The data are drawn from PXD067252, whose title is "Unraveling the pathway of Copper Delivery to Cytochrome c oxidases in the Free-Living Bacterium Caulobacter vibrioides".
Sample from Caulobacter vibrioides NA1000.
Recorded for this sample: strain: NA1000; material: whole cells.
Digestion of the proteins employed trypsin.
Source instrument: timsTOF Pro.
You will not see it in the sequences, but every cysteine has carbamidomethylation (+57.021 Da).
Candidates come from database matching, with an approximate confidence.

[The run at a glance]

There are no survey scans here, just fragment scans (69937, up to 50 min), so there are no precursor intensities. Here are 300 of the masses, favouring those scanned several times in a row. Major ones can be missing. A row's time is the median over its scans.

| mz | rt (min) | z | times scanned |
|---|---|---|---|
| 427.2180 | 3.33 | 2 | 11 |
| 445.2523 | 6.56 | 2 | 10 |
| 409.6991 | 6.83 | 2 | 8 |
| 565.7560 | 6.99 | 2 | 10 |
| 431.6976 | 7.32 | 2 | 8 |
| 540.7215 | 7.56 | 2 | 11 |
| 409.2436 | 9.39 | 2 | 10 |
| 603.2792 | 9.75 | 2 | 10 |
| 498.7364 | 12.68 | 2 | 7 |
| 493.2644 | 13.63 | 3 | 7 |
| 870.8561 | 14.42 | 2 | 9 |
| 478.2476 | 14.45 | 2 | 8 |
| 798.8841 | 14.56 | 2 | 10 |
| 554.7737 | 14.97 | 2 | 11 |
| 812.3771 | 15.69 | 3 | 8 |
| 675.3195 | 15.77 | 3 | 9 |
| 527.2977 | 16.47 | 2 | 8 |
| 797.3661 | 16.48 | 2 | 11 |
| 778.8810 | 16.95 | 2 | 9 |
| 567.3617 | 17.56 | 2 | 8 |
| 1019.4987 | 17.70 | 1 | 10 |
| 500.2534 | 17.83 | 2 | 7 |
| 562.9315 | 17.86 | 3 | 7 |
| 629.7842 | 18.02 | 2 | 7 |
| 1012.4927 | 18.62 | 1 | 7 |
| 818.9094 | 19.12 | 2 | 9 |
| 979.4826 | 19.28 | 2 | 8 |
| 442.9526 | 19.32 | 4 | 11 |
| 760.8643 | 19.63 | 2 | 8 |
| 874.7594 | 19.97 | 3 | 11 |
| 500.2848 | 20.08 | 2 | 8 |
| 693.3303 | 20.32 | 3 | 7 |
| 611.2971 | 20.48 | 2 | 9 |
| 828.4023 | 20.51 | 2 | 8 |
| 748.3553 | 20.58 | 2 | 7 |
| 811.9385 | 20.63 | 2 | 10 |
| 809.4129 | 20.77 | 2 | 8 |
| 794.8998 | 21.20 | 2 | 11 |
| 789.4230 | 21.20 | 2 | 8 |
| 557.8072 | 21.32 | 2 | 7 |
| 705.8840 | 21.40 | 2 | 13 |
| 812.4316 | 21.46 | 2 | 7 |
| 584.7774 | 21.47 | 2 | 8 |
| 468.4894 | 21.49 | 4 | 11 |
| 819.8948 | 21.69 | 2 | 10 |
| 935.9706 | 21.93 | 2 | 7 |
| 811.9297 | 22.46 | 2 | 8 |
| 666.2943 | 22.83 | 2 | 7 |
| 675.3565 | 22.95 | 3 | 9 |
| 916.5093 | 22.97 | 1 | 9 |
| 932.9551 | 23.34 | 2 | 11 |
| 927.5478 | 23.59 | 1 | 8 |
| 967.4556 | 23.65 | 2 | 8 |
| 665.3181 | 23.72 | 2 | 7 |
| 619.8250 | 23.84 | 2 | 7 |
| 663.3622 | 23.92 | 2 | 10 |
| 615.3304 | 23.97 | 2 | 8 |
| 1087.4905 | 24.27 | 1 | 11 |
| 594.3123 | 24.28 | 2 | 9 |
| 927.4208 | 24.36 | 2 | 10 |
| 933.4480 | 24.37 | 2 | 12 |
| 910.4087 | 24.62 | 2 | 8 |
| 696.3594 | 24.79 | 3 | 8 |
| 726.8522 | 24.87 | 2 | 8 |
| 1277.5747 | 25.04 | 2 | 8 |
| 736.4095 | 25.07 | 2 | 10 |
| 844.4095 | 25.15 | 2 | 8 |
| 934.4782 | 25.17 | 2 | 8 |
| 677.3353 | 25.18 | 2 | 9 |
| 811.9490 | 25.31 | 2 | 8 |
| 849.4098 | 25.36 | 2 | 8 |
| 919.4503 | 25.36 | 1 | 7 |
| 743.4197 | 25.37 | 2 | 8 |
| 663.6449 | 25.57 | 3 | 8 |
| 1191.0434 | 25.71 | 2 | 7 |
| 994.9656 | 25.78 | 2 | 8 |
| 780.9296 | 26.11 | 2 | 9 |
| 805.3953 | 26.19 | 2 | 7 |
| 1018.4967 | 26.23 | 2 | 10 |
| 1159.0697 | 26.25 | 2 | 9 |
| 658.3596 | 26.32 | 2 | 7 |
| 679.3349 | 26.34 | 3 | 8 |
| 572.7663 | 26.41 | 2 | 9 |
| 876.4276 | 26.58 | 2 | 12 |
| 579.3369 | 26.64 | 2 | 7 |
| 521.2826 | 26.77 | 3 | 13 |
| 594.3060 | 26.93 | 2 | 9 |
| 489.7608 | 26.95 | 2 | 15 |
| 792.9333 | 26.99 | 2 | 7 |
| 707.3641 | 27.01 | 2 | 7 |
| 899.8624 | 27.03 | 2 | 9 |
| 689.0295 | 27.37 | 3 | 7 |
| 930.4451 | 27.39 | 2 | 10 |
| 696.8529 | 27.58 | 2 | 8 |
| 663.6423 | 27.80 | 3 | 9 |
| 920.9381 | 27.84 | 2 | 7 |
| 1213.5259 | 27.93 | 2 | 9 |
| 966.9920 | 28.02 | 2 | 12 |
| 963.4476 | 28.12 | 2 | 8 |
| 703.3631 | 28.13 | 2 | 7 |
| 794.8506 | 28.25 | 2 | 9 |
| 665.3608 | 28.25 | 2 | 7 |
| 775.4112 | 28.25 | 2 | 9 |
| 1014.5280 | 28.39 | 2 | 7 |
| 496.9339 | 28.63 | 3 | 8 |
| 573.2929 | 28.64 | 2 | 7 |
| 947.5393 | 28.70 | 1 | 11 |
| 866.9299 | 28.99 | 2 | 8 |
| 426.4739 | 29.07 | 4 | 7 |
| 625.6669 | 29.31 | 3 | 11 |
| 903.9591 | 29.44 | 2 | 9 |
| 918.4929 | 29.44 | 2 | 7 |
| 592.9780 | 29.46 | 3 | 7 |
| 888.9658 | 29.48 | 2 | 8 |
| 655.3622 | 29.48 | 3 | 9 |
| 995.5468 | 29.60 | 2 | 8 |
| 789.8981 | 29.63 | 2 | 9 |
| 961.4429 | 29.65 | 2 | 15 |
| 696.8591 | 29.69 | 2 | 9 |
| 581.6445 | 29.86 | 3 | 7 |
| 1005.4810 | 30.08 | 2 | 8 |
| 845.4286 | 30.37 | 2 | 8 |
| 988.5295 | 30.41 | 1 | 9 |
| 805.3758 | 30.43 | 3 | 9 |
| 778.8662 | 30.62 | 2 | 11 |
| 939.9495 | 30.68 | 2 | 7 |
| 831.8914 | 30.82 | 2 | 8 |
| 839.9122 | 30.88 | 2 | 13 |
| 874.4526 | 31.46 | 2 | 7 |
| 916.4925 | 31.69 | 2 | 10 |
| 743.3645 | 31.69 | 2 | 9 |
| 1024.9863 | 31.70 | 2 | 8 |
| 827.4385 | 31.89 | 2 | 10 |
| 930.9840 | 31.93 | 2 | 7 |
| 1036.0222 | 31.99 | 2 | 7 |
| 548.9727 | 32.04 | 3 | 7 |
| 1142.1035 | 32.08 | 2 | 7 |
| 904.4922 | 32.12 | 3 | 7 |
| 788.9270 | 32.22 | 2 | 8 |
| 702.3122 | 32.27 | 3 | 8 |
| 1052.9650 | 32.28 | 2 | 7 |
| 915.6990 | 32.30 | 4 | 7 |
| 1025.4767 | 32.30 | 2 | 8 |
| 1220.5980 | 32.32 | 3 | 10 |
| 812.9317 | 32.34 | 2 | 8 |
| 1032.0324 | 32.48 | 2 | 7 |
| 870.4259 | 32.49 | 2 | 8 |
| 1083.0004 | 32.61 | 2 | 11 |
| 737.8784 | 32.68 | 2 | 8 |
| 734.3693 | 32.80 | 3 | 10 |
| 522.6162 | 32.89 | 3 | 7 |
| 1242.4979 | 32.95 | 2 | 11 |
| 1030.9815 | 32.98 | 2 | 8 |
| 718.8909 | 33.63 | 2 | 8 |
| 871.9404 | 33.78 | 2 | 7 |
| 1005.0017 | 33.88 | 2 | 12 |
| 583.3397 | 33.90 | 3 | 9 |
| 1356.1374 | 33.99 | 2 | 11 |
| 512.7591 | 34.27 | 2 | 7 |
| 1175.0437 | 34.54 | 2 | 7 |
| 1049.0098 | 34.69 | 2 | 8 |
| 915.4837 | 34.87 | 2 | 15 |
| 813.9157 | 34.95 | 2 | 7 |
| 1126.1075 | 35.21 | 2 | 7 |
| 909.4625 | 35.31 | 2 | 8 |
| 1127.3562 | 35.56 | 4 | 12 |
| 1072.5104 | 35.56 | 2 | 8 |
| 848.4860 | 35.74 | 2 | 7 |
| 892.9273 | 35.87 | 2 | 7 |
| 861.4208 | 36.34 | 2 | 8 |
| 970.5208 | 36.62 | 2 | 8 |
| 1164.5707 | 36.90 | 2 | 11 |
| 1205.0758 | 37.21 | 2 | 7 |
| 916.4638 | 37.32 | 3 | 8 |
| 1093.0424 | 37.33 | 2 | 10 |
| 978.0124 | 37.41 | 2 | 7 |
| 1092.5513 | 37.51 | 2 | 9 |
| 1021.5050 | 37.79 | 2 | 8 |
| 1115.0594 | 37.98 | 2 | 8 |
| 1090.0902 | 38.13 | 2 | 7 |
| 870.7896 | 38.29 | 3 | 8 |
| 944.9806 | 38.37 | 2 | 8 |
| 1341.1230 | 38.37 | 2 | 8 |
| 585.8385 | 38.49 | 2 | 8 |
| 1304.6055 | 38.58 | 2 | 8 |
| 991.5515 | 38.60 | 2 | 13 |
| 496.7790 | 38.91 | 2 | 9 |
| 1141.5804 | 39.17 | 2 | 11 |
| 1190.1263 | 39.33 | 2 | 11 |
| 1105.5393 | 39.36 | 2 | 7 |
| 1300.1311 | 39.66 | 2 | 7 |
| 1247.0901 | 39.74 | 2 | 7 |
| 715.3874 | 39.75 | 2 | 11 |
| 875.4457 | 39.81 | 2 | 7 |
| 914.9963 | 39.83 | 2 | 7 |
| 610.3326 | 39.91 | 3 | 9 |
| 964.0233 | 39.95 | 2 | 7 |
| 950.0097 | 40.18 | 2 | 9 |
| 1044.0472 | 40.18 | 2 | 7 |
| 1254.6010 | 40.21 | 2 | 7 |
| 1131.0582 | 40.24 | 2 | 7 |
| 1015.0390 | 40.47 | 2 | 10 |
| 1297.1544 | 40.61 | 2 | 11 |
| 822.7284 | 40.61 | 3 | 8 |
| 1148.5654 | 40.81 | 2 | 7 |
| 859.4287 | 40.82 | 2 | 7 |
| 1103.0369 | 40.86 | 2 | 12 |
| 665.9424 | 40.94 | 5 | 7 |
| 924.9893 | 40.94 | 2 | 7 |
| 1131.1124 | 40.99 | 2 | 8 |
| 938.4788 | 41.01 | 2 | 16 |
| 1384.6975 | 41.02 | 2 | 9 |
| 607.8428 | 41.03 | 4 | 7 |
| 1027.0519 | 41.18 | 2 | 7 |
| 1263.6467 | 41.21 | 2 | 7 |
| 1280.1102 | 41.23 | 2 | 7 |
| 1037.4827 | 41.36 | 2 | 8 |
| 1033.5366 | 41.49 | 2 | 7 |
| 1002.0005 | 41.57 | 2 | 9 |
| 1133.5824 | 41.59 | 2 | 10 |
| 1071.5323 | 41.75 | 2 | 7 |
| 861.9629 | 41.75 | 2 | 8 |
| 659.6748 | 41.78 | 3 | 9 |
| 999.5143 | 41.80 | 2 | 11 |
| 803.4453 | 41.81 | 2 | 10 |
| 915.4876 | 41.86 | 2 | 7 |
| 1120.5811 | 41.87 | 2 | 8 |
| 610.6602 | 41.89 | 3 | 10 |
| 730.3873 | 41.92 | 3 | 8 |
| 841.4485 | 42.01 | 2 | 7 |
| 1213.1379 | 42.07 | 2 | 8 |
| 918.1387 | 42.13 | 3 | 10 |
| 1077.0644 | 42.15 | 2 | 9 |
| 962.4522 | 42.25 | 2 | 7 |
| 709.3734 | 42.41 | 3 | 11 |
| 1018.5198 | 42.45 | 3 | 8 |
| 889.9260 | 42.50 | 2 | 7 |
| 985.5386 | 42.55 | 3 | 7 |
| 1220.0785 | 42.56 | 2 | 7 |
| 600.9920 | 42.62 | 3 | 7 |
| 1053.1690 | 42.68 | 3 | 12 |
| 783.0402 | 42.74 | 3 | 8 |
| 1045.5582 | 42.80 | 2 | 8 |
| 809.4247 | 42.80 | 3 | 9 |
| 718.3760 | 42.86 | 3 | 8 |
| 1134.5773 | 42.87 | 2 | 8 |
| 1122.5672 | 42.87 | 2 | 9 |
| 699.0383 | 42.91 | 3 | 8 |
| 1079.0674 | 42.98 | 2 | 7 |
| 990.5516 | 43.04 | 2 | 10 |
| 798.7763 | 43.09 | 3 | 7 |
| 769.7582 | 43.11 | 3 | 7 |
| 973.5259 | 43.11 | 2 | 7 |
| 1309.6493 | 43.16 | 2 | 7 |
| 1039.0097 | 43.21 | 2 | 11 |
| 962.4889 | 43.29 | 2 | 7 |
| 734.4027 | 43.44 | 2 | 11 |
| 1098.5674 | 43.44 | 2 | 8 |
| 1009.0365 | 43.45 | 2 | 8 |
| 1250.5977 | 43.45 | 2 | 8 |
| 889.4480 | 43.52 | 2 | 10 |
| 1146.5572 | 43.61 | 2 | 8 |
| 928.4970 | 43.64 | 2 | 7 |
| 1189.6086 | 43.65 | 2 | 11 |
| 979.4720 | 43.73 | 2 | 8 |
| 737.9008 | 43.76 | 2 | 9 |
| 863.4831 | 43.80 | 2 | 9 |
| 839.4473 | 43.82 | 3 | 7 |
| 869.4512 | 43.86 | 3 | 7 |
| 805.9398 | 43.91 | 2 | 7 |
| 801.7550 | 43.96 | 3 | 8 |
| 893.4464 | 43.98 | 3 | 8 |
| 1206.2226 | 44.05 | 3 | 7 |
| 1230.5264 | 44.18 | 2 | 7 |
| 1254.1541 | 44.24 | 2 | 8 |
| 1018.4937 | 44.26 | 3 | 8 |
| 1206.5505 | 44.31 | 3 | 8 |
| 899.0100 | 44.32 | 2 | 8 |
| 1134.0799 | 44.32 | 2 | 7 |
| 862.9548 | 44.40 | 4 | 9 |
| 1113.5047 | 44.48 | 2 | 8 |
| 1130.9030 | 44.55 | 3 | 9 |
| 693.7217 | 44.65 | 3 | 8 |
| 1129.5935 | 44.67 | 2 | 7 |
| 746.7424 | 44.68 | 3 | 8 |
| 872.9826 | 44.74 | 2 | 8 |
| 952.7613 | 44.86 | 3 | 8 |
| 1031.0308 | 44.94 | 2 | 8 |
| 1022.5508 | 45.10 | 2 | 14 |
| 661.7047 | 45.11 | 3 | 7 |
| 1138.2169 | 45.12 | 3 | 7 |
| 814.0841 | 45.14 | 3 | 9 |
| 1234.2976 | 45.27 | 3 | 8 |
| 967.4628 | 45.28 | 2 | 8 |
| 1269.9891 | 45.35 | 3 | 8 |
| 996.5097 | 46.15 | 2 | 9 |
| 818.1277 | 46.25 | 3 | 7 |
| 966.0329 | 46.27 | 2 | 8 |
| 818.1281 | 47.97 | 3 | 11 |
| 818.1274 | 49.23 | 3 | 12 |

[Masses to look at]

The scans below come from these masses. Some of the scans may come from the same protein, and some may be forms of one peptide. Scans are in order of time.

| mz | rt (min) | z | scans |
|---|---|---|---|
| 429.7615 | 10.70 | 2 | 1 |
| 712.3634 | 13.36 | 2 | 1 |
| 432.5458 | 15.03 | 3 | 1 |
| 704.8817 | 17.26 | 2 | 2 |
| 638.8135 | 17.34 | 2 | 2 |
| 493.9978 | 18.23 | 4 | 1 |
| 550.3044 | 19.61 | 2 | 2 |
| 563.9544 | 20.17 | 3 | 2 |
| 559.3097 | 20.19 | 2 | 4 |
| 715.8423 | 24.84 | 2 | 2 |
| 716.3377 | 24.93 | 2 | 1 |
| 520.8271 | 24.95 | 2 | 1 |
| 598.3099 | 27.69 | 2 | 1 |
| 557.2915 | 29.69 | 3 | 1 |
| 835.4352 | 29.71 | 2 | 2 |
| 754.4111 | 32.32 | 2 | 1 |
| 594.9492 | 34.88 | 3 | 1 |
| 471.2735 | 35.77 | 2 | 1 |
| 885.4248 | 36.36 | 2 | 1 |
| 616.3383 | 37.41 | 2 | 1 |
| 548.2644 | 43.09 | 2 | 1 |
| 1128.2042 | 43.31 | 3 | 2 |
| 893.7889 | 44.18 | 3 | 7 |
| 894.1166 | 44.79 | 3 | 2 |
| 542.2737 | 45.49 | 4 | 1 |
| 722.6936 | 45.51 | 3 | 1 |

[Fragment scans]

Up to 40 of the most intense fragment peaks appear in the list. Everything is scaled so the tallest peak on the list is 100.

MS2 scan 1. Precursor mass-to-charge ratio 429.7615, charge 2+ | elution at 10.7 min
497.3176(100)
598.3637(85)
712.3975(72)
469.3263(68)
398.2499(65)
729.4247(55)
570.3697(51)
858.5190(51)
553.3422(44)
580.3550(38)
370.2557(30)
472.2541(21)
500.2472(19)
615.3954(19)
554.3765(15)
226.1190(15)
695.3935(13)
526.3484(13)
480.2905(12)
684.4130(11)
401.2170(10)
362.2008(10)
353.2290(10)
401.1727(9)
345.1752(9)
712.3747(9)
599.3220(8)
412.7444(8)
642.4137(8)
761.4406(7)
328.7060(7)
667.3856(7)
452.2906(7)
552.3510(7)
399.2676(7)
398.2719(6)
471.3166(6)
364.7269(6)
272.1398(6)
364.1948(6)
Proposed sequence: RVAAVTNK (prob. 0.95)
Protein: Phosphogluconate dehydratase (edd, A0A0H3CB86)
Ion assignments: y3 +TNK at 362.2008; b4 at 398.2499; b5 +V at 497.3176; b6 +T at 598.3637; b7 +N at 712.3975; y3-NH3 at 345.1752; b5-NH3 at 480.2905; b6-H2O at 580.3550; a4 at 370.2557; a6 at 570.3697; a7 at 684.4130

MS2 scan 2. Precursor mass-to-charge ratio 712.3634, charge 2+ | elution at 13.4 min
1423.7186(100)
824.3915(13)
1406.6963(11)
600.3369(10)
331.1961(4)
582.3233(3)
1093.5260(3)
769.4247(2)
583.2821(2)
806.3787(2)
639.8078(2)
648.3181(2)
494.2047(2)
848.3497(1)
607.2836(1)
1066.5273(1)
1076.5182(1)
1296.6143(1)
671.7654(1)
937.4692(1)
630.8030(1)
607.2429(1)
Proposed sequence: KTQEIPSGHDPSK (prob. 0.99)
Protein: Protease II PtrB (ptrB, A0A0H3C724)
Ion assignments: y3 +PSK at 331.1961; y5 +HD at 583.2821; y8 +PSG at 824.3915; y9 +I at 937.4692; y10 +E at 1066.5273; y12^2 +TQ at 648.3181; b5 at 600.3369; b10 at 1093.5260; y8-H2O at 806.3787; y12-NH3^2 at 639.8078; b5-H2O at 582.3233; b10-NH3 at 1076.5182; b12-NH3^2 at 630.8030; parent at 1423.7186

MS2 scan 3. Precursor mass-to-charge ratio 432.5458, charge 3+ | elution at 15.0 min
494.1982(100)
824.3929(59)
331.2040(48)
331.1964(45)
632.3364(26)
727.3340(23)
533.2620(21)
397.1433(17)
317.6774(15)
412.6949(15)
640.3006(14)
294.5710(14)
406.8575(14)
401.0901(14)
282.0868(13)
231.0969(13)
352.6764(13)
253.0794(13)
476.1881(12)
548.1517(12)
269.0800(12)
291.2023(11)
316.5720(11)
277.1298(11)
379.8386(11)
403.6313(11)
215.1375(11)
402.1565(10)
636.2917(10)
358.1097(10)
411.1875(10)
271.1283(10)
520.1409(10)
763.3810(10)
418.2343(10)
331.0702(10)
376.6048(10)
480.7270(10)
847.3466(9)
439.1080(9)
Proposed sequence: TQEIPSGHDPSK (prob. 0.80); or TEQIPSGHDPSK (prob. 0.10)
These differ by one swap of neighbours.
Protein: Protease II PtrB (ptrB, A0A0H3C724), if the peptide is right
Ion assignments (best match): y3 +PSK at 331.1964; y6 +GHD at 640.3006; y7 +S at 727.3340; y8 +P at 824.3929; y8^2 at 412.6949; SGHD internal at 397.1433; PSGHD internal at 494.1982

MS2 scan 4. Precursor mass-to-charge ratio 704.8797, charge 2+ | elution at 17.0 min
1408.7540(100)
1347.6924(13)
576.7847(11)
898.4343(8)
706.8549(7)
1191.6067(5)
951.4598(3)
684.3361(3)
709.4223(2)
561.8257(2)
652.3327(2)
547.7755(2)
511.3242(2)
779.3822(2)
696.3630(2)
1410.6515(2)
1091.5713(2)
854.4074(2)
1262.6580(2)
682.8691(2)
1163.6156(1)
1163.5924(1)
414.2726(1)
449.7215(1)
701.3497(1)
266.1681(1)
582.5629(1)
Proposed sequence: TADNAARPTPPVAK (prob. 0.90)
Protein: Protease II PtrB (ptrB, A0A0H3C724)
Ion assignments: y4 at 414.2726; y5 +P at 511.3242; y7 +PT at 709.4223; b9 at 898.4343; b9^2 at 449.7215; b12 +PPV at 1191.6067; b13 +A at 1262.6580; b8-H2O at 779.3822; a12 at 1163.6156; parent-NH3^2 at 696.3630; parent at 1408.7540

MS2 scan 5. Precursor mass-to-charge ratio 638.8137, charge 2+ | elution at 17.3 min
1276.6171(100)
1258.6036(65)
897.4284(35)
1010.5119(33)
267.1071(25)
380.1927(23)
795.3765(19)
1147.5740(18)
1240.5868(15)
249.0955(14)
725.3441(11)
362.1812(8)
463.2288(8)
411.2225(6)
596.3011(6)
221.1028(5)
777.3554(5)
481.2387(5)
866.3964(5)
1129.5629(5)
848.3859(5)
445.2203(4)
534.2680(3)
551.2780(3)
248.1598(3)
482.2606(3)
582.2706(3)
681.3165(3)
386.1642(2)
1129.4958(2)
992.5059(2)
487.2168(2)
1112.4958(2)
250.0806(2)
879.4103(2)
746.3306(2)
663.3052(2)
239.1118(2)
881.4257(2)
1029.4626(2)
Proposed sequence: EHLTAENAYTK (prob. 0.99)
Protein: Protease II PtrB (ptrB, A0A0H3C724)
Ion assignments: y2 +TK at 248.1598; y3 +Y at 411.2225; y4 +A at 482.2606; y5 +N at 596.3011; y6 +E at 725.3441; y8 +TA at 897.4284; y9 +L at 1010.5119; y10 +H at 1147.5740; b2 +EH at 267.1071; b3 +L at 380.1927; b4 +T at 481.2387; b6 +AE at 681.3165; b8 +NA at 866.3964; b9 +Y at 1029.4626; y8-H2O at 879.4103; y9-H2O at 992.5059; y10-H2O at 1129.5629; b2-H2O at 249.0955; b3-H2O at 362.1812; b4-H2O at 463.2288; b5-H2O at 534.2680; b6-H2O at 663.3052; b7-H2O at 777.3554; b8-H2O at 848.3859; b10-H2O at 1112.4958; a2 at 239.1118; parent at 1276.6171; AENA internal at 386.1642

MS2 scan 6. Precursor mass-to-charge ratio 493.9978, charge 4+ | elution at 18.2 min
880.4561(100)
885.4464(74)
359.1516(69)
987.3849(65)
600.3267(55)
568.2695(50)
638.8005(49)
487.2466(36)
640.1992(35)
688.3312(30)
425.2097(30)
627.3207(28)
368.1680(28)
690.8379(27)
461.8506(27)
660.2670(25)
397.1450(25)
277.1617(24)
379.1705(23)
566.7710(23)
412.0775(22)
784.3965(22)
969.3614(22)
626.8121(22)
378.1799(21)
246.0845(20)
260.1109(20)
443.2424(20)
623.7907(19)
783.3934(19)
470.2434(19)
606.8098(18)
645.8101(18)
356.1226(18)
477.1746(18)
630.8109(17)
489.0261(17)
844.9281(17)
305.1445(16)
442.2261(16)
Proposed sequence: KTQEIPSGHDPSKYETR (prob. 0.90)
Protein: Protease II PtrB (ptrB, A0A0H3C724)
Ion assignments: y4 at 568.2695; y6 +SK at 783.3934; y7 +P at 880.4561; y9^2 +HD at 566.7710; y9^3 at 378.1799; y11^2 +SG at 638.8005; b4 at 487.2466; b5 +I at 600.3267; TQE internal at 359.1516; PSGH internal at 379.1705; SGHD internal at 397.1450

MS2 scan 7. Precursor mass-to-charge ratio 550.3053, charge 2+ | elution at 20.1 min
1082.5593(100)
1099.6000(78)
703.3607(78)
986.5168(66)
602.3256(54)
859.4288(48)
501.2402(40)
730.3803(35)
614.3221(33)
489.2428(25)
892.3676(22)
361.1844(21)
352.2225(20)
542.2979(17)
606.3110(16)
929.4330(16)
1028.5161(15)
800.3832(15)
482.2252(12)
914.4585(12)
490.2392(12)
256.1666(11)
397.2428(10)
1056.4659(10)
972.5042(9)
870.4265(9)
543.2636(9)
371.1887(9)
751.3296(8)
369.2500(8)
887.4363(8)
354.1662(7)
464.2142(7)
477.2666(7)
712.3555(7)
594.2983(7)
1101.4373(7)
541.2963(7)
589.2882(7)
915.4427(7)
Proposed sequence: LVT(-h2o)TPETATGK (prob. 0.45); or LVTT(-h2o)PETATGK (prob. 0.45)
The doubt is over which residue is modified.
Protein: Protease II PtrB (ptrB, A0A0H3C724)
Ion assignments (best match): y5 at 477.2666; y6 +E at 606.3110; y7 +P at 703.3607; y9 +T(-h2o)T at 887.4363; y10 +V at 986.5168; b4 at 397.2428; y6-NH3 at 589.2882; y9-NH3 at 870.4265; a4 at 369.2500; parent-H2O^2 at 541.2963; parent at 1099.6000

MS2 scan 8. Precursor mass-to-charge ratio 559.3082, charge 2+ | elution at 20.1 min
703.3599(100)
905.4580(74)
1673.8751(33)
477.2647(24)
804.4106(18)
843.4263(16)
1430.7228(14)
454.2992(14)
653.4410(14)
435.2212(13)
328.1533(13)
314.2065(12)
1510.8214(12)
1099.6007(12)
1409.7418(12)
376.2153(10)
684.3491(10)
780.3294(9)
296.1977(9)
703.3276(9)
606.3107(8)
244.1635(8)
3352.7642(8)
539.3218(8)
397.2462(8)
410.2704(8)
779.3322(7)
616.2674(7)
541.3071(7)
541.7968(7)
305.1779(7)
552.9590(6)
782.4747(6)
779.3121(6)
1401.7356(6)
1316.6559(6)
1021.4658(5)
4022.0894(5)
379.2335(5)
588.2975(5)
Proposed sequence: LVTTPETATGK (prob. 0.99)
Protein: Protease II PtrB (ptrB, A0A0H3C724)
Ion assignments: y3 +TGK at 305.1779; y4 +A at 376.2153; y5 +T at 477.2647; y6 +E at 606.3107; y7 +P at 703.3599; y8 +T at 804.4106; y9 +T at 905.4580; b3 +LVT at 314.2065; y6-H2O at 588.2975; b3-H2O at 296.1977; b4-H2O at 397.2462

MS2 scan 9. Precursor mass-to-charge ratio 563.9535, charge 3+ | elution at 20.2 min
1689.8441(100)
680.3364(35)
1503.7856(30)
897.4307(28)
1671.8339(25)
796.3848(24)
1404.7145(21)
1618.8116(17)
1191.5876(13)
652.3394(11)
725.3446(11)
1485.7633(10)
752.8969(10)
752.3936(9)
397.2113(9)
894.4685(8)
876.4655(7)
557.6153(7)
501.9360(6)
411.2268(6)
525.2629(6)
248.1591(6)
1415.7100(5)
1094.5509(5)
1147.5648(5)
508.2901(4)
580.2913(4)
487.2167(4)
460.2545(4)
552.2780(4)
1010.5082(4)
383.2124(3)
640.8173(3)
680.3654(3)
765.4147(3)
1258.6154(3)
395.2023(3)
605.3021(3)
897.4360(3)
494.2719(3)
Compared with scan 5, this peptide measures about 413.23 Da heavier. The peaks in common include scan 5's y2, y3, y6, y8, y9 and y10. Moved by the same mass: that scan's b2 to 680.3364 (b6 here), b4 to 894.4685 (b8 here), b6 to 1094.5509 (b10 here).
Proposed sequence: ADVKEHLTAENAYTK (prob. 0.99)
Protein: Protease II PtrB (ptrB, A0A0H3C724)
Ion assignments: y2 +TK at 248.1591; y3 +Y at 411.2268; y6 +ENA at 725.3446; y7 +A at 796.3848; y8 +T at 897.4307; y9 +L at 1010.5082; y10 +H at 1147.5648; y12 +KE at 1404.7145; y13 +V at 1503.7856; y13^2 at 752.3936; y14 +D at 1618.8116; b6 at 680.3364; b7^2 +L at 397.2113; b8 +T at 894.4685; b10 +AE at 1094.5509; y11-H2O at 1258.6154; y13-H2O at 1485.7633; b5-H2O at 525.2629; b8-H2O at 876.4655; a6 at 652.3394; parent at 1689.8441; KEH internal at 395.2023; VKEH internal at 494.2719; KEHL internal at 508.2901; y13^2 isotope at 752.8969

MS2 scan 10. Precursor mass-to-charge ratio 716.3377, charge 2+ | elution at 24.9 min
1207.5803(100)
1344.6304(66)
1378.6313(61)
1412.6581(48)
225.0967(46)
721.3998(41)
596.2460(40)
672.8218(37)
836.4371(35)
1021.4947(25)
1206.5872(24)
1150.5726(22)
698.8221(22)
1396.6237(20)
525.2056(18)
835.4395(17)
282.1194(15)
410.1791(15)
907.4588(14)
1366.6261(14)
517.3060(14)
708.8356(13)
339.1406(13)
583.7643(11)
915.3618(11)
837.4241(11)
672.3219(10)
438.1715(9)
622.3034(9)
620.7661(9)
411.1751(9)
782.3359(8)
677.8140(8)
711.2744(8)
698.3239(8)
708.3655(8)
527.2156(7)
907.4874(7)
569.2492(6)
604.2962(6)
Proposed sequence: SHGGADAN(deam)GFASAIR (prob. 0.98)
Protein: Phosphate acyltransferase (plsX, Q9A8I5)
Ion assignments: y5 at 517.3060; y7 +GF at 721.3998; y8 +N(deam) at 836.4371; y9 +A at 907.4588; y13 at 1207.5803; y13^2 at 604.2962; y14 +H at 1344.6304; y14^2 at 672.8218; b2 +SH at 225.0967; b3 +G at 282.1194; b4 +G at 339.1406; b5 +A at 410.1791; b6 +D at 525.2056; b7 +A at 596.2460; b8 +N(deam) at 711.2744; b10 +GF at 915.3618; b14-NH3^2 at 620.7661

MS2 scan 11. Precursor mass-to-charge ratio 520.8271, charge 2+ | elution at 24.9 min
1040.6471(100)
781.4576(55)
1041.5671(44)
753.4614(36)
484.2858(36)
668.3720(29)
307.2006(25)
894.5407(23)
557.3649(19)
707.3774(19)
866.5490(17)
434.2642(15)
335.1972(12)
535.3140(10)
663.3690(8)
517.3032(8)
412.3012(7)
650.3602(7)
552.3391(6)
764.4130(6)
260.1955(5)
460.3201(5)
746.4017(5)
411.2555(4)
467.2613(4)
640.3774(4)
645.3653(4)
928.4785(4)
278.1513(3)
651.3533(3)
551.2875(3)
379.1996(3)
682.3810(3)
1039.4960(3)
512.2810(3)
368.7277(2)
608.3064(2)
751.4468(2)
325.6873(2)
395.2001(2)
Proposed sequence: VLRDPSLIK (prob. 0.99)
Protein: Protease II PtrB (ptrB, A0A0H3C724)
Ion assignments: y2 +IK at 260.1955; y5 +PSL at 557.3649; b4 at 484.2858; b6 +PS at 668.3720; b7 +L at 781.4576; b8 +I at 894.5407; b4-NH3 at 467.2613; b6-H2O at 650.3602; b6-NH3 at 651.3533; b6-H2O^2 at 325.6873; a6 at 640.3774; a7 at 753.4614; a8 at 866.5490; parent at 1040.6471

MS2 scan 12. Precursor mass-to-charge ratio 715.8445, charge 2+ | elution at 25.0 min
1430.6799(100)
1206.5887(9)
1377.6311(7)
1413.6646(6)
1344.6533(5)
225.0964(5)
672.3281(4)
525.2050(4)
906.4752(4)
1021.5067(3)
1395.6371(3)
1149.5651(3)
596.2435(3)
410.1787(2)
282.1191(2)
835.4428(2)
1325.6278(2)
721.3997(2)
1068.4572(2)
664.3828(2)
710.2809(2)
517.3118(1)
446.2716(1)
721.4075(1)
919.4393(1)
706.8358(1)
Against scan 10, this peptide measures about 0.99 Da lighter. The peaks in common include scan 10's b2, b3, b5, b6, b7, y5 and y7. Moved by the same mass, divided by the ion's charge: that scan's b8 to 710.2809, y8 to 835.4428, y9 to 906.4752, y13 to 1206.5887, y14^2 to 672.3281.
Proposed sequence: SHGGADANGFASAIR (prob. 0.99)
Protein: Phosphate acyltransferase (plsX, Q9A8I5)
Ion assignments: y4 at 446.2716; y5 +A at 517.3118; y6 +F at 664.3828; y7 +G at 721.3997; y8 +N at 835.4428; y9 +A at 906.4752; y10 +D at 1021.5067; y12 +GA at 1149.5651; y13 +G at 1206.5887; y14^2 +H at 672.3281; b2 +SH at 225.0964; b3 +G at 282.1191; b5 +GA at 410.1787; b6 +D at 525.2050; b7 +A at 596.2435; b8 +N at 710.2809; y14-H2O at 1325.6278; parent-H2O^2 at 706.8358; parent at 1430.6799

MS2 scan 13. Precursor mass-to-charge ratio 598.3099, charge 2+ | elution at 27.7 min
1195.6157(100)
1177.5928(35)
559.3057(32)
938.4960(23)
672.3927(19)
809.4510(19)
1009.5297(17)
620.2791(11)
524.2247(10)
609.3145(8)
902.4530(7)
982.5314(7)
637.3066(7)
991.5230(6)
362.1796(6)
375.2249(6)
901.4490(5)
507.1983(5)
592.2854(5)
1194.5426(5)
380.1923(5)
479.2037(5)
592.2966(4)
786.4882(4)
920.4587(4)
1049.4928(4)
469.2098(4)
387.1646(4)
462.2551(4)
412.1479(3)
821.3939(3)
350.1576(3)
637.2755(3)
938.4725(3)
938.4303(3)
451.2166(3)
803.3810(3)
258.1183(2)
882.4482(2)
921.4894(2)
Proposed sequence: WAEHLPSVEK (prob. 0.99)
Protein: Alpha/beta hydrolase family protein (CCNA_01943, A0A0H3C8L2)
Ion assignments: y3 +VEK at 375.2249; y4 +S at 462.2551; y5 +P at 559.3057; y6 +L at 672.3927; y7 +H at 809.4510; y8 +E at 938.4960; y9 +A at 1009.5297; b3 +WAE at 387.1646; b4 +H at 524.2247; b5 +L at 637.3066; b7 +PS at 821.3939; b8 +V at 920.4587; b9 +E at 1049.4928; y9-H2O at 991.5230; b7-H2O at 803.3810; b8-H2O at 902.4530; a5 at 609.3145; parent at 1195.6157; EHL-H2O internal at 362.1796; EHL internal at 380.1923

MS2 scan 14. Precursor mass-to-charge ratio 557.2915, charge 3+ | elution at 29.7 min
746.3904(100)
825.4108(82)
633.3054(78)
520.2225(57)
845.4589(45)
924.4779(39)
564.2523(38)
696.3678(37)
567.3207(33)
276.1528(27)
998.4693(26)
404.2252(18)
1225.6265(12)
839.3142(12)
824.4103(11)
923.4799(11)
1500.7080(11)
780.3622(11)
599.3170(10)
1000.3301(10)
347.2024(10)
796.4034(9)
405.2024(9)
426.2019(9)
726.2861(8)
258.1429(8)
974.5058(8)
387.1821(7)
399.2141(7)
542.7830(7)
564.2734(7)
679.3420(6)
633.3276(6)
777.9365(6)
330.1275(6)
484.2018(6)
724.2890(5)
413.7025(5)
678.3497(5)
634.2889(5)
Proposed sequence: KPVGGGAEEVLLDEEK (prob. 0.99)
Protein: Protease II PtrB (ptrB, A0A0H3C724)
Ion assignments: y2 +EK at 276.1528; y3 +E at 405.2024; y4 +D at 520.2225; y5 +L at 633.3054; y6 +L at 746.3904; y7 +V at 845.4589; y8 +E at 974.5058; b7 at 567.3207; b8 +E at 696.3678; b9 +E at 825.4108; b10 +V at 924.4779; y2-H2O at 258.1429; y3-H2O at 387.1821; b8-H2O at 678.3497; b8-NH3 at 679.3420; AEE internal at 330.1275

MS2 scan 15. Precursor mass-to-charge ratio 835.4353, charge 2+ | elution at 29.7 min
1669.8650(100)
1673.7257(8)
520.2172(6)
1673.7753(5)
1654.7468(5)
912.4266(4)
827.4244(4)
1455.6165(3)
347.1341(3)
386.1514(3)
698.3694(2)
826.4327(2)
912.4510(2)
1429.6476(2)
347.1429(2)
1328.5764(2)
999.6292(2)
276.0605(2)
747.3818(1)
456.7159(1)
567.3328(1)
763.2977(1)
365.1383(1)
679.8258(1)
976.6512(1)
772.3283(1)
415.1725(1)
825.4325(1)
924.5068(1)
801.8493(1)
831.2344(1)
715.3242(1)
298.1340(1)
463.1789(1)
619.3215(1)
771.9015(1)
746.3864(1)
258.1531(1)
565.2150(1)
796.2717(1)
Same neutral mass as scan 14, in a different charge state and at about the same time. The peaks in common include scan 14's b7, y4 and y6.
Proposed sequence: KPVGGGAEEVLLDEEK (prob. 0.60)
Protein: Protease II PtrB (ptrB, A0A0H3C724), if the peptide is right
Ion assignments: y4 at 520.2172; y6 +LL at 746.3864; b7 at 567.3328; parent-H2O^2 at 826.4327; parent at 1669.8650

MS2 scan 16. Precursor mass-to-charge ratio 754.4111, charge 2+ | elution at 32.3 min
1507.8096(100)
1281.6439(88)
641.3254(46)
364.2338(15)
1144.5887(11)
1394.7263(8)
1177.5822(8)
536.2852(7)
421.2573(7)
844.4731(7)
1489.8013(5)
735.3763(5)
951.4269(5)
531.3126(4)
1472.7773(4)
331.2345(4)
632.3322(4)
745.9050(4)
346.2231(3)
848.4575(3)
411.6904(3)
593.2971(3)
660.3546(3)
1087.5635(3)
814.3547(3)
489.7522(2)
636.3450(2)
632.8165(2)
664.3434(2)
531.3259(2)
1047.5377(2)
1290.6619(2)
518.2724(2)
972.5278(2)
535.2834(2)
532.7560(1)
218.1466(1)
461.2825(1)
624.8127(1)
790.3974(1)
Proposed sequence: LLHGDGAAIEAELAK (prob. 0.99)
Protein: Phosphate acyltransferase (plsX, Q9A8I5)
Ion assignments: y2 +AK at 218.1466; y3 +L at 331.2345; y5 +AE at 531.3126; y6 +E at 660.3546; y8 +AI at 844.4731; y10 +GA at 972.5278; y11 +D at 1087.5635; y12 +G at 1144.5887; y13 +H at 1281.6439; y13^2 at 641.3254; y14 +L at 1394.7263; b3 +LLH at 364.2338; b4 +G at 421.2573; b5 +D at 536.2852; b6 +G at 593.2971; b7 +A at 664.3434; b8 +A at 735.3763; b9 +I at 848.4575; b12 +EAE at 1177.5822; b13 +L at 1290.6619; y11-H2O^2 at 535.2834; y13-H2O^2 at 632.3322; y13-NH3^2 at 632.8165; b3-H2O at 346.2231; b5-H2O at 518.2724; a7 at 636.3450; parent-NH3^2 at 745.9050; parent at 1507.8096

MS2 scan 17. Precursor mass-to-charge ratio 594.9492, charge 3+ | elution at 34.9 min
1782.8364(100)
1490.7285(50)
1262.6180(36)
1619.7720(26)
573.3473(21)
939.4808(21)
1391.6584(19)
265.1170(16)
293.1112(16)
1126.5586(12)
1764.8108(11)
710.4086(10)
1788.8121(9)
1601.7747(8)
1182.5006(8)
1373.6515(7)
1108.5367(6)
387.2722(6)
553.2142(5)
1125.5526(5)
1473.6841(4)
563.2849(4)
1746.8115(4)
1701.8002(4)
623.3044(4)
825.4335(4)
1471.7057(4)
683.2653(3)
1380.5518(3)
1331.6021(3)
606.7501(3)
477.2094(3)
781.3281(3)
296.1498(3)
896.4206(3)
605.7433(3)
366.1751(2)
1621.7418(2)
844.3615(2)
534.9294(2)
Proposed sequence: YEVEHWNDHWVIR (prob. 0.99)
Protein: Protease II PtrB (ptrB, A0A0H3C724)
Ion assignments: y3 +VIR at 387.2722; y4 +W at 573.3473; y5 +H at 710.4086; y6 +D at 825.4335; y7 +N at 939.4808; y8 +W at 1125.5526; y8^2 at 563.2849; y9 +H at 1262.6180; y10 +E at 1391.6584; y11 +V at 1490.7285; y12 +E at 1619.7720; b2 +YE at 293.1112; b6 at 844.3615; b9^2 +NDH at 605.7433; y8-NH3 at 1108.5367; y9-NH3^2 at 623.3044; y10-H2O at 1373.6515; y11-NH3 at 1473.6841; y12-H2O at 1601.7747; a2 at 265.1170; parent at 1782.8364; VEH internal at 366.1751; HWND internal at 553.2142

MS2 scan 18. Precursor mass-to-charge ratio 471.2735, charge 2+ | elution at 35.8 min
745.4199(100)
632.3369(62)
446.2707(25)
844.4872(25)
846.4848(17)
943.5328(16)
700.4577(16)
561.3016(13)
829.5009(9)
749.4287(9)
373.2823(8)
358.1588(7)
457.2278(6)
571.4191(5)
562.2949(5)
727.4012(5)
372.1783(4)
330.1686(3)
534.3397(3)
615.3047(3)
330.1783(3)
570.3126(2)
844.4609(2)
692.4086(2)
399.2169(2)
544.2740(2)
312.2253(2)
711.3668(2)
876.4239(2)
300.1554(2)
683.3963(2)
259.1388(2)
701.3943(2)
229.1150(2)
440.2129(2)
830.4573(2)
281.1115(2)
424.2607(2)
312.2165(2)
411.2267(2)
Proposed sequence: PVIADVTAR (prob. 0.99)
Protein: Phosphogluconate dehydratase (edd, A0A0H3CB86)
Ion assignments: y4 at 446.2707; y5 +D at 561.3016; y6 +A at 632.3369; y7 +I at 745.4199; y8 +V at 844.4872; y3-NH3 at 330.1783; y5-NH3 at 544.2740; y6-NH3 at 615.3047; IAD internal at 300.1554

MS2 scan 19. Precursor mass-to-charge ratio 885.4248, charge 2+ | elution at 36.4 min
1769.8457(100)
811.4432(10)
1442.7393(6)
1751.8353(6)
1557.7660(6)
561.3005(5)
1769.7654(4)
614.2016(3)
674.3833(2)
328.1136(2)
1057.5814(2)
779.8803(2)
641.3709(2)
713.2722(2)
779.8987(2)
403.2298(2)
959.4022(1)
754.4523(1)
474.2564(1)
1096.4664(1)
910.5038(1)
Proposed sequence: no peptide assigned

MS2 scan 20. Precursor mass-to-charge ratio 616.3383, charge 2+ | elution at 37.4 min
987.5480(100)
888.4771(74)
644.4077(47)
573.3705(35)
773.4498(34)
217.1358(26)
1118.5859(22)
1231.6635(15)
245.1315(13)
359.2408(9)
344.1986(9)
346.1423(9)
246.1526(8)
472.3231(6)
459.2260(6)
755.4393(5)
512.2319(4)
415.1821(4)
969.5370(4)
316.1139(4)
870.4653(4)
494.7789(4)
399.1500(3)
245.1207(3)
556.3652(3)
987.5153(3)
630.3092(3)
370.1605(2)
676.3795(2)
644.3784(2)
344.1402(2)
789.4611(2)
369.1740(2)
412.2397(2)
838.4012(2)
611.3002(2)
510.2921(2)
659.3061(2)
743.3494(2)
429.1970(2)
Proposed sequence: IMVDEATLLAR (prob. 0.99)
Protein: Phosphogluconate dehydratase (edd, A0A0H3CB86)
Ion assignments: y2 +AR at 246.1526; y3 +L at 359.2408; y4 +L at 472.3231; y5 +T at 573.3705; y6 +A at 644.4077; y7 +E at 773.4498; y8 +D at 888.4771; y9 +V at 987.5480; y10 +M at 1118.5859; b2 +IM at 245.1315; b3 +V at 344.1986; b4 +D at 459.2260; b6 +EA at 659.3061; y7-H2O at 755.4393; y8-H2O at 870.4653; y9-H2O at 969.5370; a2 at 217.1358; parent at 1231.6635; DEA internal at 316.1139; MVD internal at 346.1423; VDEA internal at 415.1821

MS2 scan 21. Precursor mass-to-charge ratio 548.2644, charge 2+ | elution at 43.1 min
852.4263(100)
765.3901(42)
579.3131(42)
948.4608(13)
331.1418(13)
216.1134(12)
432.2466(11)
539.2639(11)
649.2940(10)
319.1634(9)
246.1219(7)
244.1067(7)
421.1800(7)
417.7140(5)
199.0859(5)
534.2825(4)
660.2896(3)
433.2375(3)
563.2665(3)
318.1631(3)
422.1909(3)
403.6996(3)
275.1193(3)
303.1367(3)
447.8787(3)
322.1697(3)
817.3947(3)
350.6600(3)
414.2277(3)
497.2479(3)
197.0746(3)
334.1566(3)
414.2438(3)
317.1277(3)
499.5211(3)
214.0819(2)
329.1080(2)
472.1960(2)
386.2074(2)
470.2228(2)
Proposed sequence: GWSWFLDGK (prob. 0.99)
Protein: Protease II PtrB (ptrB, A0A0H3C724)
Ion assignments: y3 +DGK at 319.1634; y4 +L at 432.2466; y5 +F at 579.3131; y6 +W at 765.3901; y7 +S at 852.4263; b2 +GW at 244.1067; b3 +S at 331.1418; y4-H2O at 414.2277; y7-H2O^2 at 417.7140; a2 at 216.1134; parent-H2O^2 at 539.2639; WF internal at 334.1566

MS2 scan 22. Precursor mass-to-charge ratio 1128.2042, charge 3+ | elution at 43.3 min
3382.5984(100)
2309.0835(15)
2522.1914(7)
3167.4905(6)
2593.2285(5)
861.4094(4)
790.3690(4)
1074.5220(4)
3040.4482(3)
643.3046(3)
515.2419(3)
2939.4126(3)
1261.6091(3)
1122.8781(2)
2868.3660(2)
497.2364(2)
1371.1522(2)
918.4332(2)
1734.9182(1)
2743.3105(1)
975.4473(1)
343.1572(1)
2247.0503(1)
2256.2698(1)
Proposed sequence: DVGATAQFAGGVPAMCDGVTQGRPGMELSLFSR (prob. 0.90)
Protein: Phosphogluconate dehydratase (edd, A0A0H3CB86)
Ion assignments: y16 at 1734.9182; y21 at 2309.0835; y24 +GGV at 2522.1914; y24^2 at 1261.6091; y25 +A at 2593.2285; y27 +QF at 2868.3660; y28 +A at 2939.4126; y29 +T at 3040.4482; b4 at 343.1572; b6 +TA at 515.2419; b7 +Q at 643.3046; b8 +F at 790.3690; b9 +A at 861.4094; b10 +G at 918.4332; b11 +G at 975.4473; b12 +V at 1074.5220; b23 at 2247.0503; b6-H2O at 497.2364; parent at 3382.5984

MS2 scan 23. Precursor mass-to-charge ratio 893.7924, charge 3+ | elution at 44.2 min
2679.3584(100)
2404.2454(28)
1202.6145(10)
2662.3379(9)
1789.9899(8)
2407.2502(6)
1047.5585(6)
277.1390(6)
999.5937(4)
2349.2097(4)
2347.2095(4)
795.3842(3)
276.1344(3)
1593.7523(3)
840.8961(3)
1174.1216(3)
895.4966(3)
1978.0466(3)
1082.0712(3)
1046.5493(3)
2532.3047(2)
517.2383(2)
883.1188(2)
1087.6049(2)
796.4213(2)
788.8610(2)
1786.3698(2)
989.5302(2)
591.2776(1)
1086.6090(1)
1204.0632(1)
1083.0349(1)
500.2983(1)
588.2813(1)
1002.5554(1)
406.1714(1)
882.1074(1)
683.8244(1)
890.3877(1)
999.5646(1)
Proposed sequence: FQGPSANGMPELHNLSPSISVLLDR (prob. 0.90)
Protein: Phosphogluconate dehydratase (edd, A0A0H3CB86)
Ion assignments: y9 at 999.5937; y9^2 at 500.2983; y10 +S at 1086.6090; y16 at 1789.9899; y16^2 at 895.4966; y18 +GM at 1978.0466; y18^2 at 989.5302; y19^2 +N at 1046.5493; y20^2 +A at 1082.0712; y22 +PS at 2347.2095; y22^2 at 1174.1216; y23 +G at 2404.2454; y23^2 at 1202.6145; y24 +Q at 2532.3047; b2 +FQ at 276.1344; b5 +GPS at 517.2383; b6 +A at 588.2813; b9 +NGM at 890.3877; b13^2 at 683.8244; b15 +NL at 1593.7523; b16^2 +S at 840.8961; b15-NH3^2 at 788.8610; parent at 2679.3584; y10 isotope at 1087.6049

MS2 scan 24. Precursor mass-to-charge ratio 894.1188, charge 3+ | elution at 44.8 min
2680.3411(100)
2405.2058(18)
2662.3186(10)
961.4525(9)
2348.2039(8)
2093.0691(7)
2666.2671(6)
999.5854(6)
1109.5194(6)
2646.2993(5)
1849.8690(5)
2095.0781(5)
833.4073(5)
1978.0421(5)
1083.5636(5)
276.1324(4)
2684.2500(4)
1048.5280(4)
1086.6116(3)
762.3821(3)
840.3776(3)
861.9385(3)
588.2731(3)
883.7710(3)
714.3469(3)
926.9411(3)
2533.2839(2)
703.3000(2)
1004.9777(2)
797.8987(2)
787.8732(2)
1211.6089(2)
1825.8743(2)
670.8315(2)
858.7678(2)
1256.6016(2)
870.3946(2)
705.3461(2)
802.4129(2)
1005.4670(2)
Compared with scan 23, the neutral mass is about 0.98 Da heavier. Shared peaks include scan 23's b2, b6, y9, y10 and y18. Shifted by that mass: that scan's y22 to 2348.2039, y23 to 2405.2058, y24 to 2533.2839.
Proposed sequence: FQGPSAN(deam)GMPELHNLSPSISVLLDR (prob. 0.75)
Protein: Phosphogluconate dehydratase (edd, A0A0H3CB86), if the peptide is right
Ion assignments: y9 at 999.5854; y10 +S at 1086.6116; y18 at 1978.0421; y19 +N(deam) at 2093.0691; y22 +PSA at 2348.2039; y23 +G at 2405.2058; y23^3 at 802.4129; y24 +Q at 2533.2839; b2 +FQ at 276.1324; b6 at 588.2731; b7 +N(deam) at 703.3000; parent at 2680.3411

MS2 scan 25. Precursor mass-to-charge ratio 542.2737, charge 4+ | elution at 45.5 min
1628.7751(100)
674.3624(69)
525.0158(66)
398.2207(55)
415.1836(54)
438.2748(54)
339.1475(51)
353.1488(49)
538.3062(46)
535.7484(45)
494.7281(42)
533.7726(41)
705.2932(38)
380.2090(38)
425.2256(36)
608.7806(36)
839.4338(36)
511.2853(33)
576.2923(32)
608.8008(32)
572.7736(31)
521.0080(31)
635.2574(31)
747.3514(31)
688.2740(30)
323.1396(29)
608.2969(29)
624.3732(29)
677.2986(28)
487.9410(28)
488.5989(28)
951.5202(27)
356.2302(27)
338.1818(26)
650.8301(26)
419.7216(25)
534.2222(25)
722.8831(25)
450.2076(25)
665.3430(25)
Proposed sequence: AGGHMNHPVSVQLYHLFMK (prob. 0.90)
Protein: Alpha/beta hydrolase family protein (CCNA_01943, A0A0H3C8L2)
Ion assignments: y3 +FMK at 425.2256; y4 +L at 538.3062; y5^2 +H at 338.1818; y6^2 +Y at 419.7216; y7 +L at 951.5202; y12^3 at 487.9410; b7 at 705.2932; b7^2 at 353.1488; b10^2 +PVS at 494.7281; b12^2 +VQ at 608.2969; b15 +LYH at 1628.7751; y11-NH3^2 at 674.3624; y12-NH3^2 at 722.8831; b7-NH3 at 688.2740; b11-NH3^2 at 535.7484; a7 at 677.2986; HLF internal at 398.2207; PVSVQL internal at 624.3732; b12^2 isotope at 608.8008

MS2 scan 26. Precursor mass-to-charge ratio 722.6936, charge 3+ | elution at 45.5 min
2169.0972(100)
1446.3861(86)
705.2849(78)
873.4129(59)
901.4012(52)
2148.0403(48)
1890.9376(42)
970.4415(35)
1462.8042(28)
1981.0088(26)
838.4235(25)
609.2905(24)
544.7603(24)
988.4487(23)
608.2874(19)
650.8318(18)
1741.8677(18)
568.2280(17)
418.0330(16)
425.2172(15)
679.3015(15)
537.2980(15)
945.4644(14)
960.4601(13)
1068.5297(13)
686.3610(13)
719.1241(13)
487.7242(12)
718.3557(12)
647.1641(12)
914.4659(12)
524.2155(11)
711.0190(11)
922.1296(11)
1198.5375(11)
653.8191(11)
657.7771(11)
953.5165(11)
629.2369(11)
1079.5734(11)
The same neutral mass as scan 25, at another charge and at about the same time. Recurring here: scan 25's b7, b12^2 and y3.
Proposed sequence: AGGHMNHPVSVQLYHLFMK (prob. 0.99)
Protein: Alpha/beta hydrolase family protein (CCNA_01943, A0A0H3C8L2)
Ion assignments: y3 +FMK at 425.2172; y6 +YHL at 838.4235; y8 +QL at 1079.5734; y16 at 1981.0088; b6 at 568.2280; b7 +H at 705.2849; b9 +PV at 901.4012; b10 +S at 988.4487; b12^2 +VQ at 608.2874; b16 at 1741.8677; b10-H2O at 970.4415; b12-NH3 at 1198.5375; a9 at 873.4129

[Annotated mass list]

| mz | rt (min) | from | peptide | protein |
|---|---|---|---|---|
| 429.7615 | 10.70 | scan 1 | RVAAVTNK | edd |
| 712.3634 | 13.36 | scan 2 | KTQEIPSGHDPSK | ptrB |
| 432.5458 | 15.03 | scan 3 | TQEIPSGHDPSK (uncertain) | ptrB, if the peptide is right |
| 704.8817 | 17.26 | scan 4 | TADNAARPTPPVAK | ptrB |
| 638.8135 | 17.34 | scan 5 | EHLTAENAYTK | ptrB |
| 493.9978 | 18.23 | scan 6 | KTQEIPSGHDPSKYETR | ptrB |
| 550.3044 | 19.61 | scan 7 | LVT(-h2o)TPETATGK (site uncertain) | ptrB |
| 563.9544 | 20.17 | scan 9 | ADVKEHLTAENAYTK | ptrB |
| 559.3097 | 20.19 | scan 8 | LVTTPETATGK | ptrB |
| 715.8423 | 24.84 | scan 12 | SHGGADANGFASAIR | plsX |
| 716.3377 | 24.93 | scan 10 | SHGGADAN(deam)GFASAIR | plsX |
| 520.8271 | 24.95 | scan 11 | VLRDPSLIK | ptrB |
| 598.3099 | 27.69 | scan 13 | WAEHLPSVEK | Alpha/beta hydrolase family protein (A0A0H3C8L2) |
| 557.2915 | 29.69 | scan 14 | KPVGGGAEEVLLDEEK | ptrB |
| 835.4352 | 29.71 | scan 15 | KPVGGGAEEVLLDEEK (uncertain) | ptrB, if the peptide is right |
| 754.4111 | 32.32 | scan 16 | LLHGDGAAIEAELAK | plsX |
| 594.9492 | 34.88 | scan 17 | YEVEHWNDHWVIR | ptrB |
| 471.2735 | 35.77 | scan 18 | PVIADVTAR | edd |
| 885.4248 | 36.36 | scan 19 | unknown | - |
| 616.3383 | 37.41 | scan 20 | IMVDEATLLAR | edd |
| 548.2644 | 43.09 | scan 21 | GWSWFLDGK | ptrB |
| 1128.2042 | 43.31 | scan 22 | DVGATAQFAGGVPAMCDGVTQGRPGMELSLFSR | edd |
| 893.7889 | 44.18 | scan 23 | FQGPSANGMPELHNLSPSISVLLDR | edd |
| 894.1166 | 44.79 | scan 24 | FQGPSAN(deam)GMPELHNLSPSISVLLDR (uncertain) | edd, if the peptide is right |
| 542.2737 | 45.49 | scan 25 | AGGHMNHPVSVQLYHLFMK | Alpha/beta hydrolase family protein (A0A0H3C8L2) |
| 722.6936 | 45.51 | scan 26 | AGGHMNHPVSVQLYHLFMK | Alpha/beta hydrolase family protein (A0A0H3C8L2) |

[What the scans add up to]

- Scans 1, 18, 20, 22 and 23: 5 peptides of Phosphogluconate dehydratase (edd, A0A0H3CB86). These scans cover residues 5-13, 99-131, 266-273, 478-502 and 557-567 of its 602 residues. Scan 24 may belong here too.
- Scans 2, 4, 5, 6, 7, 8, 9, 11, 14, 17 and 21: 10 peptides of Protease II PtrB (ptrB, A0A0H3C724). These scans cover residues 31-44, 72-95, 148-163, 316-328, 339-349, 447-463 and 535-543 of its 730 residues. Scans 3 and 15 may belong here too.
- Scans 10, 12 and 16: 2 peptides of Phosphate acyltransferase (plsX, Q9A8I5). These scans cover residues 38-52 and 301-315 of its 360 residues.
- Scans 13, 25 and 26: 2 peptides of Alpha/beta hydrolase family protein (CCNA_01943, A0A0H3C8L2). These scans cover residues 37-55 and 192-201 of its 216 residues.